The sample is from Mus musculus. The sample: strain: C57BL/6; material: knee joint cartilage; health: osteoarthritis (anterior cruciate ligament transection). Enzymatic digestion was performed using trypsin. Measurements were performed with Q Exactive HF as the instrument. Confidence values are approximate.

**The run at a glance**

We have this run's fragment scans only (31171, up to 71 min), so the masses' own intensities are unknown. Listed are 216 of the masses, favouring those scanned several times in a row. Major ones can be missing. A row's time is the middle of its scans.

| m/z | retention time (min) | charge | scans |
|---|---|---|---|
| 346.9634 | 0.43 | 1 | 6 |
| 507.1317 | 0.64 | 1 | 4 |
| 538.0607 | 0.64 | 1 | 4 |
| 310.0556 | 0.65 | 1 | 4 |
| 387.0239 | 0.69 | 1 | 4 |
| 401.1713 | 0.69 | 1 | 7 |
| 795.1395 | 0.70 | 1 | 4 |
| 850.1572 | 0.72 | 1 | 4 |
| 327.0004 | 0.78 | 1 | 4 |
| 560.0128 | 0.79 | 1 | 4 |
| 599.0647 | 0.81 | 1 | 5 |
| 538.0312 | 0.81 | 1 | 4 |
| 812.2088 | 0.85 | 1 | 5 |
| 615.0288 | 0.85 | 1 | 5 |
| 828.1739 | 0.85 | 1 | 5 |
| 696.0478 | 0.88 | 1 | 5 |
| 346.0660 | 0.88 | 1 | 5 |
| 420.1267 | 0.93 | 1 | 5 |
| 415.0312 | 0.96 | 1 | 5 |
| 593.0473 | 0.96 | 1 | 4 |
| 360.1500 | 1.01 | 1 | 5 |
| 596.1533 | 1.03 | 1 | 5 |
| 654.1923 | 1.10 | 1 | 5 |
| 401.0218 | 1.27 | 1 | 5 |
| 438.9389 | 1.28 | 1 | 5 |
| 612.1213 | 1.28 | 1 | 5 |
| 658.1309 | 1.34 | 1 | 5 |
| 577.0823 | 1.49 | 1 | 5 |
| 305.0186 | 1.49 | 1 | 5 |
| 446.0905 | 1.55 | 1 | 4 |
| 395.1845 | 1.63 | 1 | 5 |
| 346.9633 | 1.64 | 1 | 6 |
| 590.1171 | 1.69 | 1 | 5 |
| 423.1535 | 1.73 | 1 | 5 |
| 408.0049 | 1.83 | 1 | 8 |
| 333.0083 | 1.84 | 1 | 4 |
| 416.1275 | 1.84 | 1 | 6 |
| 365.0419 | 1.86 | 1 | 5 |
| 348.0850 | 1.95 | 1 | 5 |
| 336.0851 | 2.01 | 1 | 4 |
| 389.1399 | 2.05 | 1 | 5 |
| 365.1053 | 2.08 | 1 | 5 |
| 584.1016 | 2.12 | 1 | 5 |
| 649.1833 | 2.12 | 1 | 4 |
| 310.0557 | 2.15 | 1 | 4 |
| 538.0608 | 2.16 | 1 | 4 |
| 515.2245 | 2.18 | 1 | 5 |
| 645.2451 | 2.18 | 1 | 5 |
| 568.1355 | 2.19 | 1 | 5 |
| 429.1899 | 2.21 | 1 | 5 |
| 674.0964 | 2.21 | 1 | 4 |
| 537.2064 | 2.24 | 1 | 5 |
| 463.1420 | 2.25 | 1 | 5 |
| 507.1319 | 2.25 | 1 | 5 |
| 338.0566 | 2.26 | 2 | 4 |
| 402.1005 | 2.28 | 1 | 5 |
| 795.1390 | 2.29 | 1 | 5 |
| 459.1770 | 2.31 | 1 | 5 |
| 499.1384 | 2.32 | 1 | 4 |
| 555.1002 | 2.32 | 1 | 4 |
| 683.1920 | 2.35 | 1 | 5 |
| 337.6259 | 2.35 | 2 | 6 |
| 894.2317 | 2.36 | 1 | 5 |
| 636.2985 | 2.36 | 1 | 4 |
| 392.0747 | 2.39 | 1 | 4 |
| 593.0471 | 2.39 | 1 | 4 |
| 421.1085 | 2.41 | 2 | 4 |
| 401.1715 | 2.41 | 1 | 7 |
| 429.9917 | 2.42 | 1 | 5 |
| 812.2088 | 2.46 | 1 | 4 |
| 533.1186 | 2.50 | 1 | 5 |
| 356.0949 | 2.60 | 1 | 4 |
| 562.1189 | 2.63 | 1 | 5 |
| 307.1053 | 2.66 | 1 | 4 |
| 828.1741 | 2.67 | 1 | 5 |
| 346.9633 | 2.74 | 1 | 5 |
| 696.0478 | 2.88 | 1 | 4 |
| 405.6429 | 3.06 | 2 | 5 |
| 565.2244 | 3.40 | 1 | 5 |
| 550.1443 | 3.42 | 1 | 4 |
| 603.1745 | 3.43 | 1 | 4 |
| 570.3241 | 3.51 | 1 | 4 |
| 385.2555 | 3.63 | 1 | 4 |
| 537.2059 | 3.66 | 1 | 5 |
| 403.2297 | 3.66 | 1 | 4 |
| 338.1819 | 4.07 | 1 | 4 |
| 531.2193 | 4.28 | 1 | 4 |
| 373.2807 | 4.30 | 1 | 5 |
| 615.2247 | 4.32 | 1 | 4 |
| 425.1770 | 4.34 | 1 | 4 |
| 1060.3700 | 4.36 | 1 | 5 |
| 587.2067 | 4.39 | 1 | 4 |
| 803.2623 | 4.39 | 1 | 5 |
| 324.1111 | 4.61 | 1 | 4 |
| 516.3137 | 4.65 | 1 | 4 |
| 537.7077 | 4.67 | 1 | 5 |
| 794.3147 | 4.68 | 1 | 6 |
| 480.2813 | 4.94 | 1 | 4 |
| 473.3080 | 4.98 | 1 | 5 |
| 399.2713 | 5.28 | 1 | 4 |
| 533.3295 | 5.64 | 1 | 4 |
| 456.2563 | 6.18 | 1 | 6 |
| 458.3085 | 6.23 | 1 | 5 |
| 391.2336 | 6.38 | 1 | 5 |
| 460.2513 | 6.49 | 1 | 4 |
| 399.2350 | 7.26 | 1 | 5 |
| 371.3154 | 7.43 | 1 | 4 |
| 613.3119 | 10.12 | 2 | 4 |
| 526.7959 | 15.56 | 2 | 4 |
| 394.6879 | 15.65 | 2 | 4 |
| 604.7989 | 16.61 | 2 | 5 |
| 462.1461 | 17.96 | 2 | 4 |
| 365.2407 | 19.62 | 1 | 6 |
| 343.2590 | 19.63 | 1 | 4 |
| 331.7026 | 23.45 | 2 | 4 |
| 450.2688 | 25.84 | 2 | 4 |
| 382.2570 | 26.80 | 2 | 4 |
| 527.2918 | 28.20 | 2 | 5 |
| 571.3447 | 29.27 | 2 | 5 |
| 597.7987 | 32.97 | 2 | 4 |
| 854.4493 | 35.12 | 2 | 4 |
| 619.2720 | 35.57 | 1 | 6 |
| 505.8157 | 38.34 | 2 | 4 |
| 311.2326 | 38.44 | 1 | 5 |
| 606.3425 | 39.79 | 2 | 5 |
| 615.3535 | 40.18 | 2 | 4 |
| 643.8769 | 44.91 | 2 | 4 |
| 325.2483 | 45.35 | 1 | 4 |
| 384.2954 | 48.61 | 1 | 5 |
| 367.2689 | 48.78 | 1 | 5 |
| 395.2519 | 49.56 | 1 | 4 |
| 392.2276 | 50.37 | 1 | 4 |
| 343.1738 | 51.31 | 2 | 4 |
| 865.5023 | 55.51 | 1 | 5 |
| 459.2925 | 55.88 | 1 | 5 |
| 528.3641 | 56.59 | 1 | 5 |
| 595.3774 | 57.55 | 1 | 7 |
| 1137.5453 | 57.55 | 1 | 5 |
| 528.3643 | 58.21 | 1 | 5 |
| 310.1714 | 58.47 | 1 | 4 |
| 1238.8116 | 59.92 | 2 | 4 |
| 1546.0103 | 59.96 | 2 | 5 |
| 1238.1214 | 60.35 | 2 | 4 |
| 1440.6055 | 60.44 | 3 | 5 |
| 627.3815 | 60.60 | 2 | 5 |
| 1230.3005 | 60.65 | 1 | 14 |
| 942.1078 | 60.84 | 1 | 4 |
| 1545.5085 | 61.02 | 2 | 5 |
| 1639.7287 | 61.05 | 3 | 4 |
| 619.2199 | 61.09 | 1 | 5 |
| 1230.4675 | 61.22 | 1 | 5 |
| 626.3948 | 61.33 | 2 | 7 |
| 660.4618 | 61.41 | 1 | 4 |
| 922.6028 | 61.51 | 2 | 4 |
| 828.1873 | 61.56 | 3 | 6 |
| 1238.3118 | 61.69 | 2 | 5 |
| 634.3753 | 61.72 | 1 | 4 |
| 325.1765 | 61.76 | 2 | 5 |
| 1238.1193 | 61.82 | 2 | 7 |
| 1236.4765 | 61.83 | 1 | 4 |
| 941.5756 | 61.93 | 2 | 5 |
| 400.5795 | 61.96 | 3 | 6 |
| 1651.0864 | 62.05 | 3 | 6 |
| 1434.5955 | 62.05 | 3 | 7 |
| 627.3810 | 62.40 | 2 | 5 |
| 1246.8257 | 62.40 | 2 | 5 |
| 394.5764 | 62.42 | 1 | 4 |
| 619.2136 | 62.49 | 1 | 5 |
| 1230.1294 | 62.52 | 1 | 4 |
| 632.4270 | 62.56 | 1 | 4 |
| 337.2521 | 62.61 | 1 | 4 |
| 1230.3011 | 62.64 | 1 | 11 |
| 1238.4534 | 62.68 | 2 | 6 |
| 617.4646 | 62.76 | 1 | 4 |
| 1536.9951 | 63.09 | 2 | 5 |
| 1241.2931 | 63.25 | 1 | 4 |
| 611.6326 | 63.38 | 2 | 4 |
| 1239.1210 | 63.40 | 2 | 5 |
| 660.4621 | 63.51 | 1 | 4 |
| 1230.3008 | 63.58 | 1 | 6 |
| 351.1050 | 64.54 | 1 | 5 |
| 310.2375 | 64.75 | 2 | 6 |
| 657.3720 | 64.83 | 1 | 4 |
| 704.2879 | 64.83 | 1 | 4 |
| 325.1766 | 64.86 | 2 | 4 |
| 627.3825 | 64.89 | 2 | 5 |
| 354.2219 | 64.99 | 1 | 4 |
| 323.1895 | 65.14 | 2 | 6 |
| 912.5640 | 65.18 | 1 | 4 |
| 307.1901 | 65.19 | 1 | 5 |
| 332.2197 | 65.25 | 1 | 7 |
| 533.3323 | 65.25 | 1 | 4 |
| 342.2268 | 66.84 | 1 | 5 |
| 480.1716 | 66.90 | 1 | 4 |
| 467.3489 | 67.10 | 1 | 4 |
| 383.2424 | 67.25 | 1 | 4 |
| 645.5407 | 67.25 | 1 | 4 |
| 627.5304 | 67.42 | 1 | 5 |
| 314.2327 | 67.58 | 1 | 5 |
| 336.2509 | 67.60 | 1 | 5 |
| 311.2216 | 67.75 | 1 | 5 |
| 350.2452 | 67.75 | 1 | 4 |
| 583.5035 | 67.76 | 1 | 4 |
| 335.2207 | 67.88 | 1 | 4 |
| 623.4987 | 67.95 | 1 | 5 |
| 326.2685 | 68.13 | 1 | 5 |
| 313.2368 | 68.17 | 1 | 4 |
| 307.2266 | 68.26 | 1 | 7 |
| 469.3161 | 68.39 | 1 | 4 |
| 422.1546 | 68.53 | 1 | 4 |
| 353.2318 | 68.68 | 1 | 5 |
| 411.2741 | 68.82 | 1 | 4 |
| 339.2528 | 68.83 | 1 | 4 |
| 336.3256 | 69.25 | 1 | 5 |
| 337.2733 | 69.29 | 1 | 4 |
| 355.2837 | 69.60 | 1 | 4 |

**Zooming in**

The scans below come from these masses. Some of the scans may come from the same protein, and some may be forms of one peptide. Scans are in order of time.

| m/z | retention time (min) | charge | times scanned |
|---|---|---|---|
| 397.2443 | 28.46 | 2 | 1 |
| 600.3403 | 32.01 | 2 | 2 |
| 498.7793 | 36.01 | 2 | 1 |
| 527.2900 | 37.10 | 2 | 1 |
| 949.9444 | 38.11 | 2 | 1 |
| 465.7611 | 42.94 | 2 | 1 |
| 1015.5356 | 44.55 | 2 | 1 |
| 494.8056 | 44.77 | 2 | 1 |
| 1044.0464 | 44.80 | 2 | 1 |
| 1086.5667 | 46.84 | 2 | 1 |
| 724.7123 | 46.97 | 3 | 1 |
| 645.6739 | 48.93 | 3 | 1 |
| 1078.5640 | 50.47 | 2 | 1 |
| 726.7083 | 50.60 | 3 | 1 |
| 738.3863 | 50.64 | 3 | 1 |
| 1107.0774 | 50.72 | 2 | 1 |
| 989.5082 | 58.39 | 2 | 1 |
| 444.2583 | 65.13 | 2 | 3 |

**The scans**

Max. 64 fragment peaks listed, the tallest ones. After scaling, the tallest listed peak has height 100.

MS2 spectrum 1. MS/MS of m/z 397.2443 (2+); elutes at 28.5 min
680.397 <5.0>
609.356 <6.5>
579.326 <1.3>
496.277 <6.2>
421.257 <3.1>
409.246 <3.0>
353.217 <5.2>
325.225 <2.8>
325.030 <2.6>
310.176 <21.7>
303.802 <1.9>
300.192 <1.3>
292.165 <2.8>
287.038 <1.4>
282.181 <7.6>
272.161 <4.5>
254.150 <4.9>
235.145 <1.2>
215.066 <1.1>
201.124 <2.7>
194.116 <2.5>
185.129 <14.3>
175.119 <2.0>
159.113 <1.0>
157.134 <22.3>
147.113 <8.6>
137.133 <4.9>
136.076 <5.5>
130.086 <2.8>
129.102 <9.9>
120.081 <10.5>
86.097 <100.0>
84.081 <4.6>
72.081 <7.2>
Peak labels: 72.081 [Imm-V]; 84.081 [Imm-K-NH3]; 86.097 [Imm-L/I]; 129.102 [y1-H2O]; 130.086 [y1-NH3]; 136.076 [Imm-Y]; 147.113 [y1]; 157.134 [a2]; 185.129 [b2]; 201.124 [int(LS)]; 254.150 [int(ALS-H2O)]; 272.161 [int(ALS)]; 282.181 [int(LSV-H2O)]; 292.165 [y2-H2O]; 300.192 [int(LSV)]; 310.176 [y2]; 409.246 [y3]; 496.277 [y4]; 609.356 [y5]; 680.397 [y6]
Matches:
1) IALSVYK - 0.99
Protein: Collagen alpha-1(V) chain (Col5a1, O88207)

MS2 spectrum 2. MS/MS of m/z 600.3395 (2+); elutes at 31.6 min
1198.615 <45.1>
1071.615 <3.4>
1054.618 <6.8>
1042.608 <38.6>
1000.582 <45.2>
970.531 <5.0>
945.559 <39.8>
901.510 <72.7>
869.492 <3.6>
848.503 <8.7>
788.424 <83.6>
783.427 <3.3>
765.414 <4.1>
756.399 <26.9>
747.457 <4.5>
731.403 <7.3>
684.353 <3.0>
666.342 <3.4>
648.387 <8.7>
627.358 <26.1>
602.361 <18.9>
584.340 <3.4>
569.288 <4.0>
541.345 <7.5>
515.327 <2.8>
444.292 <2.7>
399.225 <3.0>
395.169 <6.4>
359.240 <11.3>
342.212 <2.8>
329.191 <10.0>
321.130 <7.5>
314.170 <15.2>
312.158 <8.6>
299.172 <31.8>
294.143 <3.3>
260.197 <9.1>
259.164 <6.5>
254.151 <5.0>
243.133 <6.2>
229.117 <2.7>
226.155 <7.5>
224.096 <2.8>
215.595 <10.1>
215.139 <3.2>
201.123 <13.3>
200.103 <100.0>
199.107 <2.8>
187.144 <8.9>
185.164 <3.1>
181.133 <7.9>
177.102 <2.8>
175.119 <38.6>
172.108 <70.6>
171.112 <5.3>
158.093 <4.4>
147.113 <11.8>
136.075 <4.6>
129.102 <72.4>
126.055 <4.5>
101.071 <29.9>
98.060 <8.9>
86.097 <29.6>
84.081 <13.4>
Peak labels: 86.097 [Imm-L/I]; 101.071 [a1]; 158.093 [y1-NH3]; 171.112 [int(AV)]; 172.108 [a2]; 175.119 [y1]; 200.103 [b2]; 299.172 [b3]; 399.225 [int(VLGE)]; 444.292 [y4]; 515.327 [y5]; 602.361 [y6]; 731.403 [y7]; 788.424 [y8]; 901.510 [y9]; 1000.582 [y10]; 1071.615 [y11]
Matches:
1) (cam)-AAVLGESAGLVR - 0.85
Protein: Inter-alpha-trypsin inhibitor heavy chain H1 (Itih1, Q61702)

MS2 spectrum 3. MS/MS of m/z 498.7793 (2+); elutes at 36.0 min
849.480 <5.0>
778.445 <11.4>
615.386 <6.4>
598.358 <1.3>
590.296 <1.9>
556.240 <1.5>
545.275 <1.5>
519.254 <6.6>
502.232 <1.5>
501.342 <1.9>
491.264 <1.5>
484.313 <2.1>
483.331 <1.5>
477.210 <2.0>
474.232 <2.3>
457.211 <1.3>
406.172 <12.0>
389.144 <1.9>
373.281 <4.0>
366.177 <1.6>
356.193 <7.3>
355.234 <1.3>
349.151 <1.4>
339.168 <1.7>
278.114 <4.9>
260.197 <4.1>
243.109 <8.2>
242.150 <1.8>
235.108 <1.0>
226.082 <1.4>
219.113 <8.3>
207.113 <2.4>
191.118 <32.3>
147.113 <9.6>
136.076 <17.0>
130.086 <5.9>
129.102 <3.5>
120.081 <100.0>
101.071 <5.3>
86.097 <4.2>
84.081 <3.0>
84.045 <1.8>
Peak labels: 84.045 [Imm-Q-NH3]; 84.081 [Imm-K-NH3]; 86.097 [Imm-L/I]; 101.071 [Imm-Q]; 120.081 [Imm-F]; 129.102 [y1-H2O]; 130.086 [y1-NH3]; 136.076 [Imm-Y]; 147.113 [y1]; 191.118 [a2]; 207.113 [int(AY-CO)]; 219.113 [b2]; 235.108 [int(AY)]; 242.150 [int(QL)]; 243.109 [int(NQ)]; 260.197 [y2]; 278.114 [int(YN)]; 349.151 [int(AYN)]; 355.234 [int(QLI)]; 356.193 [int(NQL)]; 373.281 [y3]; 406.172 [int(YNQ)]; 477.210 [int(AYNQ)]; 483.331 [y4-H2O]; 484.313 [y4-NH3]; 501.342 [y4]; 519.254 [int(YNQL)]; 598.358 [y5-NH3]; 615.386 [y5]; 778.445 [y6]; 849.480 [y7]
Matches:
1) FAYNQLIK - 0.99
Protein: Collagen alpha-2(VI) chain (Col6a2, Q02788)

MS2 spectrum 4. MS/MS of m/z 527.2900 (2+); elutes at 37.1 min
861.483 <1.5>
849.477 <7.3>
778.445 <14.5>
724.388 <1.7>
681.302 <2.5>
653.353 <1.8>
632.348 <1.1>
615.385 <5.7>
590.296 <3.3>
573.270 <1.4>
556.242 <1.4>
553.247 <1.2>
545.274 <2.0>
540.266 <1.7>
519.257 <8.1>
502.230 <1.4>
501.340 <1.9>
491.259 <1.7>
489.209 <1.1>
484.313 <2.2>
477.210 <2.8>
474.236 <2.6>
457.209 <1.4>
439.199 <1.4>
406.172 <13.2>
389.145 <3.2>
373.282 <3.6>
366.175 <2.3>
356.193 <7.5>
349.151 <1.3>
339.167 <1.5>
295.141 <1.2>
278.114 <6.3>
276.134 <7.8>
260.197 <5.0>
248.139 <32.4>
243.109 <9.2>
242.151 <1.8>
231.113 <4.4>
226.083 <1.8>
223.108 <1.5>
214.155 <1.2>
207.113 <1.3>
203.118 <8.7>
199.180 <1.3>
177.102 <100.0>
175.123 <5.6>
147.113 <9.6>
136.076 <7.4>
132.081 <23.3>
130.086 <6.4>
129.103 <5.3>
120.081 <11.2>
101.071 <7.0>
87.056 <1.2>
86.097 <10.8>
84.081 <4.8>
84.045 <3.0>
Compared with scan 3, this peptide measures about 57.02 Da heavier. Recurring here: that scan's y1, y2, y3, y4, y5, y6 and y7. Moved by the same mass: scan 3's b2 to 276.134.
Peak labels: 84.045 [Imm-Q-NH3]; 84.081 [Imm-K-NH3]; 86.097 [Imm-L/I]; 87.056 [Imm-N]; 101.071 [Imm-Q]; 120.081 [Imm-F]; 129.103 [y1-H2O]; 130.086 [y1-NH3]; 136.076 [Imm-Y]; 147.113 [y1]; 177.102 [a1]; 214.155 [int(QL-CO)]; 242.151 [int(QL)]; 243.109 [int(NQ)]; 248.139 [a2]; 260.197 [y2]; 276.134 [b2]; 278.114 [int(YN)]; 349.151 [int(AYN)]; 356.193 [int(NQL)]; 373.282 [y3]; 406.172 [int(YNQ)]; 439.199 [b3]; 477.210 [int(AYNQ)]; 484.313 [y4-NH3]; 501.340 [y4]; 519.257 [int(YNQL)]; 553.247 [b4]; 615.385 [y5]; 681.302 [b5]; 778.445 [y6]; 849.477 [y7]
Matches:
1) (cam)-FAYNQLIK - 0.90
Protein: Collagen alpha-2(VI) chain (Col6a2, Q02788)

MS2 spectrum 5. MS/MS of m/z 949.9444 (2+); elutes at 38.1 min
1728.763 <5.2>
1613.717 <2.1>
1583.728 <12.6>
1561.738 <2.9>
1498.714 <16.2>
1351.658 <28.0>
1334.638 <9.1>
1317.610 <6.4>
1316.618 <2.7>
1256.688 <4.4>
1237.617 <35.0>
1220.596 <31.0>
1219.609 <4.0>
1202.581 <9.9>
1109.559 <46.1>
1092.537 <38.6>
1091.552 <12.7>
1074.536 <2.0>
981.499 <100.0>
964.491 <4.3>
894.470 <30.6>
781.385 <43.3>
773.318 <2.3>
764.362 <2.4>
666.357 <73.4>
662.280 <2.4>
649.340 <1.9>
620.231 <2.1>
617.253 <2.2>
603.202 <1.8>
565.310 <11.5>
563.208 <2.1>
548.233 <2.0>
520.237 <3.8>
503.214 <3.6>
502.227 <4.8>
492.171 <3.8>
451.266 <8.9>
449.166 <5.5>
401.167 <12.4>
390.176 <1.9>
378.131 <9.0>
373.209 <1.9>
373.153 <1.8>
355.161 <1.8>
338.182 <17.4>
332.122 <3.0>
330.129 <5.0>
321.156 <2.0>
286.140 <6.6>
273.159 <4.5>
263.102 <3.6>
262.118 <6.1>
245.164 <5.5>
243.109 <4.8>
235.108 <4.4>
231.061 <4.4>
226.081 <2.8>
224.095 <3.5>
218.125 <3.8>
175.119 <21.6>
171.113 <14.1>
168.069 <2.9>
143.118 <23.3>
Peak labels: 143.118 [a2]; 171.113 [b2]; 175.119 [y1]; 231.061 [int(DD)]; 235.108 [int(DF-CO)]; 243.109 [int(NQ)]; 262.118 [int(FN)]; 263.102 [int(DF)]; 286.140 [b3]; 321.156 [y2-NH3]; 330.129 [int(VDD)]; 338.182 [y2]; 378.131 [int(DDF)]; 390.176 [int(FNQ)]; 401.167 [b4]; 451.266 [y3]; 492.171 [int(DDFN)]; 520.237 [a5]; 548.233 [b5]; 565.310 [y4]; 662.280 [b6]; 666.357 [y5]; 764.362 [y6-NH3]; 781.385 [y6]; 894.470 [y7]; 981.499 [y8]; 1091.552 [y9-H2O]; 1092.537 [y9-NH3]; 1109.559 [y9]; 1219.609 [y10-H2O]; 1220.596 [y10-NH3]; 1237.617 [y10]; 1334.638 [y11-NH3]; 1351.658 [y11]
Matches:
1) AVDDFNQQSLDTNLYR - 0.99
Protein: Cathelicidin antimicrobial peptide (Camp, P51437)

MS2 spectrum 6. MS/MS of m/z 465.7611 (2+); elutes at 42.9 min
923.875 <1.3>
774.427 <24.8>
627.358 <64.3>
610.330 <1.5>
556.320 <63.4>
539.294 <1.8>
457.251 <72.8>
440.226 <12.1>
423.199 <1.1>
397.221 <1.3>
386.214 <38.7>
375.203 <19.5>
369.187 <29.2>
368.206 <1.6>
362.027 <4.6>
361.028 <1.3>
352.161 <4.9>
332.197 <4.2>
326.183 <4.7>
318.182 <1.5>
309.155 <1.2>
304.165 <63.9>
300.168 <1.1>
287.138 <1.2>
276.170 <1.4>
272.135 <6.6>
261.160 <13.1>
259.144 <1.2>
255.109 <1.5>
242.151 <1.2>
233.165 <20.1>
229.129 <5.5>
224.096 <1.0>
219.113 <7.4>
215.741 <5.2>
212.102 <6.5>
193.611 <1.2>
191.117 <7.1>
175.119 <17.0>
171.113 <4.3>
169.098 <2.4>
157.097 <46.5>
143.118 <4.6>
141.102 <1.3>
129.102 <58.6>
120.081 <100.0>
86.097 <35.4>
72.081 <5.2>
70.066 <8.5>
Peak labels: 70.066 [Imm-P]; 72.081 [Imm-V]; 86.097 [Imm-L/I]; 120.081 [Imm-F]; 129.102 [a1]; 141.102 [int(AP-CO)]; 143.118 [int(AV-CO)]; 157.097 [b1]; 169.098 [int(AP)]; 171.113 [int(AV)]; 175.119 [y1]; 191.117 [int(FA-CO)]; 212.102 [int(PN)]; 219.113 [int(FA)]; 229.129 [y4++]; 242.151 [int(AVA)]; 272.135 [y2-NH3]; 276.170 [a2]; 304.165 [b2]; 318.182 [int(FAV)]; 368.206 [y3-H2O]; 369.187 [y3-NH3]; 375.203 [b3]; 386.214 [y3]; 440.226 [y4-NH3]; 457.251 [y4]; 539.294 [y5-NH3]; 556.320 [y5]; 610.330 [y6-NH3]; 627.358 [y6]; 774.427 [y7]
Matches:
1) (carb)-LFAVAPNR - 0.90
Protein: Collagen alpha-2(VI) chain (Col6a2, Q02788)

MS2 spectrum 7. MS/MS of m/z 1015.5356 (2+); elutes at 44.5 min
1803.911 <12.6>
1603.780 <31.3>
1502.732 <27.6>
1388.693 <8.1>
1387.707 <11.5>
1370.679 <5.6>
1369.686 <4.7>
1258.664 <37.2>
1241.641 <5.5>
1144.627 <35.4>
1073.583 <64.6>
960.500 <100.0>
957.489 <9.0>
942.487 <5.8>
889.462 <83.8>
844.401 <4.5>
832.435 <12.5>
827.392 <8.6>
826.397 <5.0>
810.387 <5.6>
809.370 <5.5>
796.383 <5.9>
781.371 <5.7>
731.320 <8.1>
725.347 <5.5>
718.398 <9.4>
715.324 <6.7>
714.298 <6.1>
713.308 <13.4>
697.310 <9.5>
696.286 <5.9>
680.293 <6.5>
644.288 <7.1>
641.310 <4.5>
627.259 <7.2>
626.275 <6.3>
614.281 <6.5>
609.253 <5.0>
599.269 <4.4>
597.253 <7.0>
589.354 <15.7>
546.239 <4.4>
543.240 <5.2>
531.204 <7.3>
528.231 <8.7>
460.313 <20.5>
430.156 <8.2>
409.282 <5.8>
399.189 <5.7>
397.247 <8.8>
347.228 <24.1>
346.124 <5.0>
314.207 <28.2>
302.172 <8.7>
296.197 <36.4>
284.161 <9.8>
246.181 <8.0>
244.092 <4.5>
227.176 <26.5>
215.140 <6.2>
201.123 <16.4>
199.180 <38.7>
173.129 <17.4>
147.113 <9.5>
Peak labels: 147.113 [y1]; 173.129 [int(IS-CO)]; 199.180 [a2]; 201.123 [int(IS)]; 215.140 [int(LT)]; 227.176 [b2]; 244.092 [int(EN)]; 246.181 [y2]; 284.161 [int(SLT-H2O)]; 296.197 [b3-H2O]; 302.172 [int(SLT)]; 314.207 [b3]; 346.124 [int(TDE)]; 347.228 [y3]; 409.282 [b4-H2O]; 430.156 [int(DENA)]; 460.313 [y4]; 589.354 [y5]; 718.398 [y6]; 832.435 [y7]; 889.462 [y8]; 942.487 [y9-H2O]; 957.489 [b9]; 960.500 [y9]; 1073.583 [y10]; 1144.627 [y11]; 1241.641 [y12-NH3]; 1258.664 [y12]; 1369.686 [y13-H2O]; 1370.679 [y13-NH3]; 1387.707 [y13]; 1502.732 [y14]; 1603.780 [y15]; 1803.911 [y17]
Matches:
1) LISLTDENALAGNEELTVK - 0.99
Protein: Endoplasmin (Hsp90b1, P08113)

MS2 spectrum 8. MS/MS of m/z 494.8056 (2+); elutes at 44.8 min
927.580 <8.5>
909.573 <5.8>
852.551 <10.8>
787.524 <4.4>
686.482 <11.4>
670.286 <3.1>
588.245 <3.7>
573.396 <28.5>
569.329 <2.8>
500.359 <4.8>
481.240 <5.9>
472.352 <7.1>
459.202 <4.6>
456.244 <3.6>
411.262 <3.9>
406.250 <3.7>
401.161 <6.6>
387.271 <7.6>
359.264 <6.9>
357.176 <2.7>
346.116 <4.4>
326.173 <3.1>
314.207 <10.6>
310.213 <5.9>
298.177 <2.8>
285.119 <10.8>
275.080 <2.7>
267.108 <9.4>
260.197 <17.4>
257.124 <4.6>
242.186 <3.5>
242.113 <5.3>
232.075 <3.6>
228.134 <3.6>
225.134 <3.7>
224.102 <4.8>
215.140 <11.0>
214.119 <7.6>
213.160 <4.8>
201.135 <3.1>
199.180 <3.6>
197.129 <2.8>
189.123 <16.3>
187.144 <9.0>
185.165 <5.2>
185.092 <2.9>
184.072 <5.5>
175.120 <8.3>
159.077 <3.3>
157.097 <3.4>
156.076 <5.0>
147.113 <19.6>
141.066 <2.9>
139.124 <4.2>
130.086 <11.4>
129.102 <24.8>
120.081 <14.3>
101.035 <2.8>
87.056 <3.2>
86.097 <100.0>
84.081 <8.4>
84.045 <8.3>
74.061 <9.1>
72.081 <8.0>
Peak labels: 72.081 [Imm-V]; 74.061 [Imm-T]; 84.081 [Imm-K-NH3]; 86.097 [Imm-L/I]; 101.035 [b1]; 129.102 [y1-H2O]; 130.086 [y1-NH3]; 147.113 [y1]; 184.072 [b2-H2O]; 185.165 [int(LV-CO)]; 187.144 [int(TI-CO)]; 197.129 [int(TI-H2O)]; 213.160 [int(LV)]; 215.140 [int(TI)]; 242.186 [y2-H2O]; 260.197 [y2]; 285.119 [b3-H2O]; 314.207 [int(TLV)]; 359.264 [y3]; 472.352 [y4]; 573.396 [y5]; 686.482 [y6]; 787.524 [y7]
Matches:
1) (carb)-GTTITLVLK - 0.85
Protein: Endoplasmin (Hsp90b1, P08113)

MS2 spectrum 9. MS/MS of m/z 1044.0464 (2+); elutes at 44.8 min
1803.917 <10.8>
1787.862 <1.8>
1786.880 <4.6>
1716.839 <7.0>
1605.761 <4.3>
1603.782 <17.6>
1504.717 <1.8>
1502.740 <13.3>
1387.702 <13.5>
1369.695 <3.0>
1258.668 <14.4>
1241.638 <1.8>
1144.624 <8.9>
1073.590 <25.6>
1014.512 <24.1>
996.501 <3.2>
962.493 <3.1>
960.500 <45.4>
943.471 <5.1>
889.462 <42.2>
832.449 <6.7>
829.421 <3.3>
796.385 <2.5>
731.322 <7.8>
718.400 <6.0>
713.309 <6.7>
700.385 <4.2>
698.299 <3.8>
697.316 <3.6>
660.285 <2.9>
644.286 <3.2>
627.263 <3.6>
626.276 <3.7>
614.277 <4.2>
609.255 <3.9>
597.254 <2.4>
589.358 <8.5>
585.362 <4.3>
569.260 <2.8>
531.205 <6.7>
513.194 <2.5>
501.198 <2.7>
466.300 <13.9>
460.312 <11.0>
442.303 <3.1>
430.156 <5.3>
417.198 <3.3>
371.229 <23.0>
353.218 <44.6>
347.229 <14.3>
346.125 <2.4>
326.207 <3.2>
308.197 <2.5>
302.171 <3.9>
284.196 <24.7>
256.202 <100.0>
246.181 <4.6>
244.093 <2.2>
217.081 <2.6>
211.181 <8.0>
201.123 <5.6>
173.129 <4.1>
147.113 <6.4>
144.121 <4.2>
Compared with scan 7, the neutral mass is about 57.02 Da heavier. Recurring here: scan 7's y9, y10, y11, y12, y13, y14, y15 and y17. Moved by the same mass: that scan's b2 to 284.196, b3 to 371.229, b9 to 1014.512.
Peak labels: 147.113 [y1]; 173.129 [int(IS-CO)]; 201.123 [int(IS)]; 217.081 [int(TD)]; 244.093 [int(EN)]; 246.181 [y2]; 256.202 [a2]; 284.196 [b2]; 302.171 [int(SLT)]; 346.125 [int(TDE)]; 347.229 [y3]; 353.218 [b3-H2O]; 371.229 [b3]; 417.198 [int(SLTD)]; 430.156 [int(DENA)]; 442.303 [y4-H2O]; 460.312 [y4]; 466.300 [b4-H2O]; 585.362 [b5]; 589.358 [y5]; 700.385 [b6]; 718.400 [y6]; 829.421 [b7]; 832.449 [y7]; 889.462 [y8]; 943.471 [b8]; 960.500 [y9]; 996.501 [b9-H2O]; 1014.512 [b9]; 1073.590 [y10]; 1144.624 [y11]; 1241.638 [y12-NH3]; 1258.668 [y12]; 1369.695 [b13]; 1387.702 [y13]; 1502.740 [y14]; 1603.782 [y15]; 1786.880 [y17-NH3]; 1803.917 [y17]
Matches:
1) (cam)-LISLTDENALAGNEELTVK - 0.70
Protein: Endoplasmin (Hsp90b1, P08113), if the peptide is right

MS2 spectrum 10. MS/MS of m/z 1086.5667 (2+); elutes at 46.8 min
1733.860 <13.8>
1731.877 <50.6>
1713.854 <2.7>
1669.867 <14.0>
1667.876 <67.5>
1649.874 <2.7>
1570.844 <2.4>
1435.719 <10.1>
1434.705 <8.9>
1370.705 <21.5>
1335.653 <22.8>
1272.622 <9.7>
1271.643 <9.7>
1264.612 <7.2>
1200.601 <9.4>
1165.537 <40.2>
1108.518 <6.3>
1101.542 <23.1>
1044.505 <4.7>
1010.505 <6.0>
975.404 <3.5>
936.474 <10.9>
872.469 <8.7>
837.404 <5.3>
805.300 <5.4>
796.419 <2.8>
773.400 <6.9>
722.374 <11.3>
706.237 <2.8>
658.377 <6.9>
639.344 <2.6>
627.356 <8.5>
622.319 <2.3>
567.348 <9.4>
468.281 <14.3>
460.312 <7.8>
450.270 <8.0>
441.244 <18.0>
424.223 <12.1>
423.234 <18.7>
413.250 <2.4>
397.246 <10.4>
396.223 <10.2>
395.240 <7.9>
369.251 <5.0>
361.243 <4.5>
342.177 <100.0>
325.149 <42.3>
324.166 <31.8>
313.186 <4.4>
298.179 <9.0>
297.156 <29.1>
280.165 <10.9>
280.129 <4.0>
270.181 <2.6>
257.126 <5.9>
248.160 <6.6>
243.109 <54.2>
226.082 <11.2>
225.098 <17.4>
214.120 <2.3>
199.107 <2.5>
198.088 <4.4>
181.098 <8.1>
Peak labels: 181.098 [int(PT-H2O)]; 199.107 [int(PT)]; 214.120 [int(NV)]; 225.098 [b2-H2O]; 226.082 [b2-NH3]; 243.109 [b2]; 248.160 [y2]; 270.181 [int(VVA)]; 313.186 [int(NVV)]; 324.166 [b3-H2O]; 325.149 [b3-NH3]; 342.177 [b3]; 361.243 [y3]; 369.251 [int(VVAV)]; 397.246 [int(VVPT)]; 413.250 [a4]; 423.234 [b4-H2O]; 424.223 [b4-NH3]; 441.244 [b4]; 460.312 [y4]; 468.281 [int(PTVVA)]; 567.348 [int(PTVVAV)]; 622.319 [b6-NH3]; 639.344 [b6]; 658.377 [y6-CH4SO]; 722.374 [y6]; 773.400 [y7-CH4SO]; 837.404 [y7]; 872.469 [y8-CH4SO]; 936.474 [y8]; 1101.542 [y11-CH4SO]; 1108.518 [y10]; 1165.537 [y11]; 1200.601 [y12-CH4SO]; 1264.612 [y12]; 1271.643 [y13-CH4SO]; 1335.653 [y13]; 1370.705 [y14-CH4SO]; 1434.705 [y14]; 1435.719 [y14 M+1]; 1667.876 [y17-CH4SO]; 1713.854 [y17-H2O]; 1731.877 [y17]
Matches:
1) QNVVPTVVAVGGDVDM(ox)DVLTK - 0.99
Protein: Collagen alpha-2(VI) chain (Col6a2, Q02788)

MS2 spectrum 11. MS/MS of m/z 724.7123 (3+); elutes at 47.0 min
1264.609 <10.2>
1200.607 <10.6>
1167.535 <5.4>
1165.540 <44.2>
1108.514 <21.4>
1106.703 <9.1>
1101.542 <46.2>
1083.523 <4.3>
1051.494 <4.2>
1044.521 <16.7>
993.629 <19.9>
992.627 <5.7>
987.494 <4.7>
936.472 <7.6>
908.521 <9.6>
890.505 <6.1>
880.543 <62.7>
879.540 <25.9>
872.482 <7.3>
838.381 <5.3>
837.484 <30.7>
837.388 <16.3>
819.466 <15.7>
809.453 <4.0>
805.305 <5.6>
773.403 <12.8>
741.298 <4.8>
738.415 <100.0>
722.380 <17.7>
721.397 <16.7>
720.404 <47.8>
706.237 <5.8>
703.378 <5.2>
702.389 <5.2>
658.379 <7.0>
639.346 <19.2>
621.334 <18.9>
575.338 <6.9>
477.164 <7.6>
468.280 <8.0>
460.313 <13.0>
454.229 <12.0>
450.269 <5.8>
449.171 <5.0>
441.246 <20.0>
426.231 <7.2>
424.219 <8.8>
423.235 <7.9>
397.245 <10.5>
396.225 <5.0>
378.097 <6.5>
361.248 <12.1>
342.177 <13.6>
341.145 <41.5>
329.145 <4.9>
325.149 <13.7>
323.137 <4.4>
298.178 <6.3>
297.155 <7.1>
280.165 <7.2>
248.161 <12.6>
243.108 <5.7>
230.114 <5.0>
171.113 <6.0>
Same neutral mass as scan 10, at another charge and at about the same time. Recurring here: scan 10's y2, y3, y4, y6, y8, y10, y11 and y12.
Peak labels: 171.113 [int(VA)]; 243.108 [b2]; 248.161 [y2]; 280.165 [int(VPT-H2O)]; 298.178 [int(VPT)]; 325.149 [b3-NH3]; 329.145 [int(VGGD)]; 342.177 [b3]; 361.248 [y3]; 378.097 [int(DM(ox)D)]; 397.245 [int(VVPT)]; 423.235 [b4-H2O]; 424.219 [b4-NH3]; 441.246 [b4]; 460.313 [y4]; 468.280 [int(PTVVA)]; 477.164 [int(DVDM(ox))]; 575.338 [y5]; 621.334 [b6-H2O]; 639.346 [b6]; 658.379 [y6-CH4SO]; 703.378 [precursor-CH4SO+++]; 720.404 [b7-H2O]; 722.380 [y6]; 738.415 [b7]; 773.403 [y7-CH4SO]; 819.466 [b8-H2O]; 837.484 [b8]; 890.505 [b9-H2O]; 908.521 [b9]; 936.472 [y8]; 987.494 [y9-CH4SO]; 1044.521 [y10-CH4SO]; 1051.494 [y9]; 1101.542 [y11-CH4SO]; 1108.514 [y10]; 1165.540 [y11]; 1200.607 [y12-CH4SO]; 1264.609 [y12]
Matches:
1) QNVVPTVVAVGGDVDM(ox)DVLTK - 0.99
Protein: Collagen alpha-2(VI) chain (Col6a2, Q02788)

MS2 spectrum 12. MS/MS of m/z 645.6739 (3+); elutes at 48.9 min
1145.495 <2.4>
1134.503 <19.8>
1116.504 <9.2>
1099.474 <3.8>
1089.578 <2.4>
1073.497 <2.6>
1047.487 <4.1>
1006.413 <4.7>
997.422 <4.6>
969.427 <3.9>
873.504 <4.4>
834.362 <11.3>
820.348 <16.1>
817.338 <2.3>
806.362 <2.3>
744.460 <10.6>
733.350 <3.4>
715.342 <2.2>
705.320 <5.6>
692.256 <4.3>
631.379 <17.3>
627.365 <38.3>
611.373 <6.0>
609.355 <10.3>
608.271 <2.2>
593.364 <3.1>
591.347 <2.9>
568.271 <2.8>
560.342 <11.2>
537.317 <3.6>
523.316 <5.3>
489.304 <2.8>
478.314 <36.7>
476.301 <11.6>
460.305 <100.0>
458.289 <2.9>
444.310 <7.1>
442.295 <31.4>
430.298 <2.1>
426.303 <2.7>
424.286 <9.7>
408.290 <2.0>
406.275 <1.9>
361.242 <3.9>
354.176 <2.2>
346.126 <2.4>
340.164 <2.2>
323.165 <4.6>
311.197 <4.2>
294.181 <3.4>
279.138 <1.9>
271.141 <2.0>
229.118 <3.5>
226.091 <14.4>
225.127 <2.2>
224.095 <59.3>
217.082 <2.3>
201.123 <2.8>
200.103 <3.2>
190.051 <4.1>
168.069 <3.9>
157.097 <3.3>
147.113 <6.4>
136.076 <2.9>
Peak labels: 147.113 [y1]; 201.123 [a2]; 229.118 [b2]; 361.242 [y3]; 489.304 [y4]; 560.342 [y5]; 568.271 [b6-H2O]; 631.379 [y6]; 715.342 [b7-H2O]; 733.350 [b7]; 744.460 [y7]; 873.504 [y8]; 1089.578 [y10]
Matches:
1) LDAQASFLSEELAAQTIK - 0.90
Protein: Inter-alpha-trypsin inhibitor heavy chain H1 (Itih1, Q61702)

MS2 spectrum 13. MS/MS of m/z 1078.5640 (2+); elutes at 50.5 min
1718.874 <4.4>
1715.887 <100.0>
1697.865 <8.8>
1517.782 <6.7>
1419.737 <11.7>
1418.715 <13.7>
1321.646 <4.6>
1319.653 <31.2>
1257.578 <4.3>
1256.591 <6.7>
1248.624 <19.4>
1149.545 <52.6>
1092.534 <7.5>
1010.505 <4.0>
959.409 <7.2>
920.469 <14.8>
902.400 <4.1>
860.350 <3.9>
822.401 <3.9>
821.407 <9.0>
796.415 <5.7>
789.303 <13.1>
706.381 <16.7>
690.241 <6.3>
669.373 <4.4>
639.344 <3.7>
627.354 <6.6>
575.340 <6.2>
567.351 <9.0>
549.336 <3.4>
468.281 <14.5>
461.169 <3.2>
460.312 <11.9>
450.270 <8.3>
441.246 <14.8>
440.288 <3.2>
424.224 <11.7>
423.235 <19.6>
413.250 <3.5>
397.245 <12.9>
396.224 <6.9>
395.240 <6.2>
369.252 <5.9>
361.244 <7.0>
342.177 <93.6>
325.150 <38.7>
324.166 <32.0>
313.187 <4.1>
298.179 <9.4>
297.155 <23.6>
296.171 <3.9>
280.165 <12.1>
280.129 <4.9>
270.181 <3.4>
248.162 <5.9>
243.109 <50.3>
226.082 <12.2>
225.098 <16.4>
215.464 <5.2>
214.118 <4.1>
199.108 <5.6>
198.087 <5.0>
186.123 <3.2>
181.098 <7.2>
Compared with scan 11, this peptide measures about 16.00 Da lighter. Recurring here: that scan's b2, b3, b4, b6, y2, y3, y4 and y5. Moved by the same mass: that scan's y6 to 706.381, y8 to 920.469, y10 to 1092.534, y11 to 1149.545, y12 to 1248.624.
Peak labels: 181.098 [int(PT-H2O)]; 186.123 [int(NV-CO)]; 199.108 [int(PT)]; 214.118 [int(NV)]; 225.098 [b2-H2O]; 226.082 [b2-NH3]; 243.109 [b2]; 248.162 [y2]; 270.181 [int(VVA)]; 313.187 [int(NVV)]; 324.166 [b3-H2O]; 325.150 [b3-NH3]; 342.177 [b3]; 361.244 [y3]; 369.252 [int(VVAV)]; 397.245 [int(VVPT)]; 413.250 [a4]; 423.235 [b4-H2O]; 424.224 [b4-NH3]; 441.246 [b4]; 460.312 [y4]; 461.169 [int(DVDM)]; 468.281 [int(PTVVA)]; 567.351 [int(PTVVAV)]; 575.340 [y5]; 639.344 [b6]; 706.381 [y6]; 821.407 [y7]; 920.469 [y8]; 1092.534 [y10]; 1149.545 [y11]; 1248.624 [y12]; 1319.653 [y13]; 1418.715 [y14]; 1517.782 [y15]; 1697.865 [y17-H2O]; 1715.887 [y17]
Matches:
1) QNVVPTVVAVGGDVDMDVLTK - 0.99
Protein: Collagen alpha-2(VI) chain (Col6a2, Q02788)

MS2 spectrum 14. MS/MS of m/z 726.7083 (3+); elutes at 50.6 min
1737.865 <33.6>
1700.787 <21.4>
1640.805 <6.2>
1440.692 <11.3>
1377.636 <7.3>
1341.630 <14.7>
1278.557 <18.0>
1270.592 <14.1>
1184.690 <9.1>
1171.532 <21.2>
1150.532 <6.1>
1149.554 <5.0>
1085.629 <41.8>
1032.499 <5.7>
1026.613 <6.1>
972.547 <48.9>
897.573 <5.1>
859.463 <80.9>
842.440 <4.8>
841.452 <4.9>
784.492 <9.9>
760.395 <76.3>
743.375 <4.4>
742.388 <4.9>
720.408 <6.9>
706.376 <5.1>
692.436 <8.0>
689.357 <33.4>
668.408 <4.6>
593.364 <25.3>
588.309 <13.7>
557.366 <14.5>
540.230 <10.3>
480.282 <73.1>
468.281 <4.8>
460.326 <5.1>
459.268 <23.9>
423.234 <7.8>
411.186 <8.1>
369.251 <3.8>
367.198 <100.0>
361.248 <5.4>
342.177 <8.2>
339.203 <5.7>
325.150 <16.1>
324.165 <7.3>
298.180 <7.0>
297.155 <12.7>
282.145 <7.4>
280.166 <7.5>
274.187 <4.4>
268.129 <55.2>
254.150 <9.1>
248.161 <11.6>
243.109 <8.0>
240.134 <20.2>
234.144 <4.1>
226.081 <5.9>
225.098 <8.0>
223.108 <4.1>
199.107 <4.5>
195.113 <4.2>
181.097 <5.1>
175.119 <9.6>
Compared with scan 13, this peptide measures about 21.99 Da heavier. Shared peaks include scan 13's b2, b3, y2, y3 and y6. Shifted by that mass: scan 13's y11 to 1171.532, y12 to 1270.592, y13 to 1341.630, y14 to 1440.692, y17 to 1737.865.
Peak labels: 225.098 [b2-H2O]; 226.081 [b2-NH3]; 243.109 [b2]; 248.161 [y2]; 324.165 [b3-H2O]; 325.150 [b3-NH3]; 342.177 [b3]; 361.248 [y3]; 369.251 [int(VVAV)]; 423.234 [b4-H2O]; 468.281 [int(PTVVA)]; 689.357 [y6-NH3]; 706.376 [y6]; 720.408 [b7-H2O]; 1171.532 [y11]; 1270.592 [y12]; 1341.630 [y13]; 1440.692 [y14]; 1640.805 [y16]; 1700.787 [b17-H2O]; 1737.865 [y17]
Matches:
1) QNVVPTVVAVGGDVDMDVLTK + a sodium ion in place of a proton (+21.982 Da) (site open) - 0.90
Protein: Collagen alpha-2(VI) chain (Col6a2, Q02788)

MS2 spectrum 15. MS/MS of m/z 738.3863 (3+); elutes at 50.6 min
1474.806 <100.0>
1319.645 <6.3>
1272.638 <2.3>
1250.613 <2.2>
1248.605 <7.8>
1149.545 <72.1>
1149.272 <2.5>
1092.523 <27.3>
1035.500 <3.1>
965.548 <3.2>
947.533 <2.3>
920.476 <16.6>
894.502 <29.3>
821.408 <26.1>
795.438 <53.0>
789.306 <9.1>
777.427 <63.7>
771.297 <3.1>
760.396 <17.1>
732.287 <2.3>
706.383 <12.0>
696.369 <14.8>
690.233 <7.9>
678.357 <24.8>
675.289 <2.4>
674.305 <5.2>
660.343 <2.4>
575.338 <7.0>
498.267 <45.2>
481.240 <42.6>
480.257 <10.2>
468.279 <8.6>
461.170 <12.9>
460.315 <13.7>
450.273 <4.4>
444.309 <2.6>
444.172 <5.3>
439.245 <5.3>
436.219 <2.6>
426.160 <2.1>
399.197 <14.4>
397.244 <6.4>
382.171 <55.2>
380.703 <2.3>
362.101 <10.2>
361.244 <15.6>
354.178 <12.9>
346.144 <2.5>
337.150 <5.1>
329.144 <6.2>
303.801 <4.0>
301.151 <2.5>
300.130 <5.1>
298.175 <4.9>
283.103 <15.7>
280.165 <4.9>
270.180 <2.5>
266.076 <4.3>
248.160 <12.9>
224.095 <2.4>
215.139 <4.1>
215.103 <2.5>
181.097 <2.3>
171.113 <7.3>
Compared with scan 13, the neutral mass is about 57.02 Da heavier. The peaks in common include that scan's y5, y6, y7, y8, y10, y11, y12 and y13. Moved by the same mass: scan 13's b2 to 300.130, b3 to 399.197, b4 to 498.267, b6 to 696.369.
Peak labels: 171.113 [int(VA)]; 215.103 [int(DV)]; 215.139 [int(LT)]; 248.160 [y2]; 270.180 [int(VVA)]; 280.165 [int(VPT-H2O)]; 283.103 [b2-NH3]; 298.175 [int(VPT)]; 300.130 [b2]; 329.144 [int(VGGD)]; 346.144 [int(VDM)]; 361.244 [y3]; 362.101 [int(DMD)]; 382.171 [b3-NH3]; 397.244 [int(VVPT)]; 399.197 [b3]; 460.315 [y4]; 461.170 [int(DVDM)]; 468.279 [int(PTVVA)]; 480.257 [b4-H2O]; 481.240 [b4-NH3]; 498.267 [b4]; 575.338 [y5]; 678.357 [b6-H2O]; 696.369 [b6]; 706.383 [y6]; 777.427 [b7-H2O]; 795.438 [b7]; 821.408 [y7]; 894.502 [b8]; 920.476 [y8]; 947.533 [b9-H2O]; 965.548 [b9]; 1035.500 [y9]; 1092.523 [y10]; 1149.545 [y11]; 1248.605 [y12]; 1319.645 [y13]
Matches:
1) (cam)-QNVVPTVVAVGGDVDMDVLTK - 0.70
Protein: Collagen alpha-2(VI) chain (Col6a2, Q02788), if the peptide is right

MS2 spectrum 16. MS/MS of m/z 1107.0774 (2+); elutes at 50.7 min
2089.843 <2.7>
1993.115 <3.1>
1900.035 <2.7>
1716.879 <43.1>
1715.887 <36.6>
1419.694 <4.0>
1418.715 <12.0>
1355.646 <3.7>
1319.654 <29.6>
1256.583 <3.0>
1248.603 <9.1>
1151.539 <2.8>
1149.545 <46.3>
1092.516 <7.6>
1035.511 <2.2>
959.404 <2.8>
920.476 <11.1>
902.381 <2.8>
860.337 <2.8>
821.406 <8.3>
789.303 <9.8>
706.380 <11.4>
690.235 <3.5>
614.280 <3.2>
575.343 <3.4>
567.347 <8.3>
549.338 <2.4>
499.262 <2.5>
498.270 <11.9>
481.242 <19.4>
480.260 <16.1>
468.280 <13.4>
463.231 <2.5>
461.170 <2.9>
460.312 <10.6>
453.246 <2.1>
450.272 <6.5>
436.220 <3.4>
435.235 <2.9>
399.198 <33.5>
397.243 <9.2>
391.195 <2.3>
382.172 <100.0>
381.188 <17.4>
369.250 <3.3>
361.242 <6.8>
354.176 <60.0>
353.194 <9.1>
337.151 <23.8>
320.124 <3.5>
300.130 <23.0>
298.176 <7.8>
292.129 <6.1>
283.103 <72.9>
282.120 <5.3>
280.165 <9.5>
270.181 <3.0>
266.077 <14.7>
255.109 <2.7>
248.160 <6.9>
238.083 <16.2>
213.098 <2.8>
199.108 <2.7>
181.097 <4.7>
Against scan 13, the neutral mass is about 57.03 Da heavier. Shared peaks include scan 13's y7, y8, y10, y11, y12, y13, y14 and y17. Moved by the same mass: scan 13's b2 to 300.130, b3 to 399.198, b4 to 498.270.
Peak labels: 181.097 [int(PT-H2O)]; 199.108 [int(PT)]; 248.160 [y2]; 270.181 [int(VVA)]; 280.165 [int(VPT-H2O)]; 282.120 [b2-H2O]; 283.103 [b2-NH3]; 298.176 [int(VPT)]; 300.130 [b2]; 361.242 [y3]; 369.250 [int(VVAV)]; 381.188 [b3-H2O]; 382.172 [b3-NH3]; 397.243 [int(VVPT)]; 399.198 [b3]; 460.312 [y4]; 461.170 [int(DVDM)]; 468.280 [int(PTVVA)]; 480.260 [b4-H2O]; 481.242 [b4-NH3]; 498.270 [b4]; 567.347 [int(PTVVAV)]; 575.343 [y5]; 706.380 [y6]; 821.406 [y7]; 920.476 [y8]; 1035.511 [y9]; 1092.516 [y10]; 1149.545 [y11]; 1248.603 [y12]; 1319.654 [y13]; 1418.715 [y14]; 1715.887 [y17]; 1716.879 [y17 M+1]
Matches:
1) (cam)-QNVVPTVVAVGGDVDMDVLTK - 0.60
Protein: Collagen alpha-2(VI) chain (Col6a2, Q02788), if the peptide is right

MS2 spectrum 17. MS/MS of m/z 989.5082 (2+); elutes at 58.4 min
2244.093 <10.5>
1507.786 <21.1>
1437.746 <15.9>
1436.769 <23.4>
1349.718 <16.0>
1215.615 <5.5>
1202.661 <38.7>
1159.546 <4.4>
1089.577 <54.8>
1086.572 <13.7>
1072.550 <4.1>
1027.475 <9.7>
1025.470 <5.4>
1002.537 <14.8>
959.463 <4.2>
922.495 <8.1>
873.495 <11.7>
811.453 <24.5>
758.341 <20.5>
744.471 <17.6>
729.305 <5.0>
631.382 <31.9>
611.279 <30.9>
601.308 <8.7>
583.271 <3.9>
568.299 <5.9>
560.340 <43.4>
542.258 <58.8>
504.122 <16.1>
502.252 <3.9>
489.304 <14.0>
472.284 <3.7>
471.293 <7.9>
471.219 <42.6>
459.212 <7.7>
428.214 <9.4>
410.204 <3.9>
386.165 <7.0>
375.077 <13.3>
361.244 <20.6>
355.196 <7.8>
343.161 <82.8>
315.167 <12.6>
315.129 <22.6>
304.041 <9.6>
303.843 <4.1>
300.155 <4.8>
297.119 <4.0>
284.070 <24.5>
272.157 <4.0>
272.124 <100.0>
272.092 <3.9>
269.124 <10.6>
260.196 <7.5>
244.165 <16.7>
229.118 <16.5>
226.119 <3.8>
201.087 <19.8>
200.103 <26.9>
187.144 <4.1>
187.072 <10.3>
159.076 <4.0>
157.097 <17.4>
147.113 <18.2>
Against scan 12, the neutral mass is about 43.00 Da heavier. Recurring here: that scan's y1, y3, y4, y5, y6, y7, y8 and y10. Shifted by that mass: that scan's b2 to 272.124.
Peak labels: 147.113 [y1]; 157.097 [b1]; 159.076 [int(AS)]; 187.072 [int(DA)]; 200.103 [int(AQ)]; 260.196 [y2]; 272.124 [b2]; 315.129 [int(DAQ)]; 315.167 [a3]; 343.161 [b3]; 361.244 [y3]; 386.165 [int(DAQA)]; 459.212 [int(LSEE)]; 471.219 [b4]; 471.293 [y4-H2O]; 489.304 [y4]; 542.258 [b5]; 560.340 [y5]; 611.279 [b6-H2O]; 631.382 [y6]; 744.471 [y7]; 758.341 [b7-H2O]; 873.495 [y8]; 1002.537 [y9]; 1072.550 [y10-NH3]; 1089.577 [y10]; 1202.661 [y11]; 1349.718 [y12]; 1436.769 [y13]; 1507.786 [y14]
Matches:
1) (carb)-LDAQASFLSEELAAQTIK - 0.90
Protein: Inter-alpha-trypsin inhibitor heavy chain H1 (Itih1, Q61702)

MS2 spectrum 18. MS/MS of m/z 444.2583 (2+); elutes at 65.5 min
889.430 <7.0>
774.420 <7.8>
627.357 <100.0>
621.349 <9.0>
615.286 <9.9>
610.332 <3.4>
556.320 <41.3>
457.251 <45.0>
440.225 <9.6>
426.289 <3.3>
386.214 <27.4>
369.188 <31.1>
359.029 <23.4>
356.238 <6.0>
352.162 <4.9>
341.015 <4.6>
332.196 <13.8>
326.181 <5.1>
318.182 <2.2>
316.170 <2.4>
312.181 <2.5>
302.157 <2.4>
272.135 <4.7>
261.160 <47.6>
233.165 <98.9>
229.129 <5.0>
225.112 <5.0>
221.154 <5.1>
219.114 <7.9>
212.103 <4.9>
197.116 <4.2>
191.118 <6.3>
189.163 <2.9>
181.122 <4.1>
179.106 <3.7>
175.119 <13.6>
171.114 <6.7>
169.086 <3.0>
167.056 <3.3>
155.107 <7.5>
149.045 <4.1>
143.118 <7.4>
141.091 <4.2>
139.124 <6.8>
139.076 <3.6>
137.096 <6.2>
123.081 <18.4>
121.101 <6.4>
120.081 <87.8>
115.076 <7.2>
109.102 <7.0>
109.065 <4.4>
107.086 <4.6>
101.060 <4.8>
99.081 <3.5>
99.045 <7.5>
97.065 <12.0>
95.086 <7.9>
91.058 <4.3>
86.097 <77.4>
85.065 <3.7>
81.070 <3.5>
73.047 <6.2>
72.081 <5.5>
Compared with scan 6, this peptide measures about 43.01 Da lighter. The peaks in common include scan 6's y1, y3, y4, y4++, y5, y6 and y7. Shifted by that mass: scan 6's b2 to 261.160, b3 to 332.196.
Peak labels: 72.081 [Imm-V]; 86.097 [Imm-L/I]; 120.081 [Imm-F]; 143.118 [int(AV-CO)]; 171.114 [int(AV)]; 175.119 [y1]; 191.118 [int(FA-CO)]; 212.103 [int(PN)]; 219.114 [int(FA)]; 229.129 [y4++]; 233.165 [a2]; 261.160 [b2]; 272.135 [y2-NH3]; 318.182 [int(FAV)]; 332.196 [b3]; 369.188 [y3-NH3]; 386.214 [y3]; 440.225 [y4-NH3]; 457.251 [y4]; 556.320 [y5]; 610.332 [y6-NH3]; 627.357 [y6]; 774.420 [y7]
Matches:
1) LFAVAPNR - 0.99
Protein: Collagen alpha-2(VI) chain (Col6a2, Q02788)

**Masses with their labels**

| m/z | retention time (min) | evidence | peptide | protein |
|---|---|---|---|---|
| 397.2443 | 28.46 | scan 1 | IALSVYK | Col5a1 |
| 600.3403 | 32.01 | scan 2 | (cam)-AAVLGESAGLVR | Itih1 |
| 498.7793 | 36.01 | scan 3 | FAYNQLIK | Col6a2 |
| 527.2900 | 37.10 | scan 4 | (cam)-FAYNQLIK | Col6a2 |
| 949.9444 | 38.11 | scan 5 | AVDDFNQQSLDTNLYR | Camp |
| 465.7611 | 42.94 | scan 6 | (carb)-LFAVAPNR | Col6a2 |
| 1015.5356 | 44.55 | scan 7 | LISLTDENALAGNEELTVK | Hsp90b1 |
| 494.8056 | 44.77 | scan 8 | (carb)-GTTITLVLK | Hsp90b1 |
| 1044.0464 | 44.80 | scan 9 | (cam)-LISLTDENALAGNEELTVK (uncertain) | Hsp90b1, if the peptide is right |
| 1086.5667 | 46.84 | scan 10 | QNVVPTVVAVGGDVDM(ox)DVLTK | Col6a2 |
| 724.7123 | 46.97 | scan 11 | QNVVPTVVAVGGDVDM(ox)DVLTK | Col6a2 |
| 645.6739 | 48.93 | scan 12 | LDAQASFLSEELAAQTIK | Itih1 |
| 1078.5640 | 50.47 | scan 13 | QNVVPTVVAVGGDVDMDVLTK | Col6a2 |
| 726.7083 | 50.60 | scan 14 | QNVVPTVVAVGGDVDMDVLTK, carrying a sodium ion in place of a proton (+21.982 Da) at an undetermined site | Col6a2 |
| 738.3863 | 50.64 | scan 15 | (cam)-QNVVPTVVAVGGDVDMDVLTK (uncertain) | Col6a2, if the peptide is right |
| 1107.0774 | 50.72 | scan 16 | (cam)-QNVVPTVVAVGGDVDMDVLTK (uncertain) | Col6a2, if the peptide is right |
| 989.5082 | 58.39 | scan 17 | (carb)-LDAQASFLSEELAAQTIK | Itih1 |
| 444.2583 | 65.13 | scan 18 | LFAVAPNR | Col6a2 |

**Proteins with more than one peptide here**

- Scans 2, 12 and 17: 2 peptides of Inter-alpha-trypsin inhibitor heavy chain H1 (Itih1, Q61702). These scans cover residues 123-134 and 202-219 of its 907 residues.
- Scans 3, 4, 6, 10, 11, 13, 14 and 18: 3 peptides of Collagen alpha-2(VI) chain (Col6a2, Q02788). These scans cover residues 202-209, 724-731 and 982-1002 of its 1034 residues. Scans 15 and 16 may belong here too.
- Scans 7 and 8: 2 peptides of Endoplasmin (Hsp90b1, P08113). These scans cover residues 117-135 and 244-252 of its 802 residues. Scan 9 may belong here too.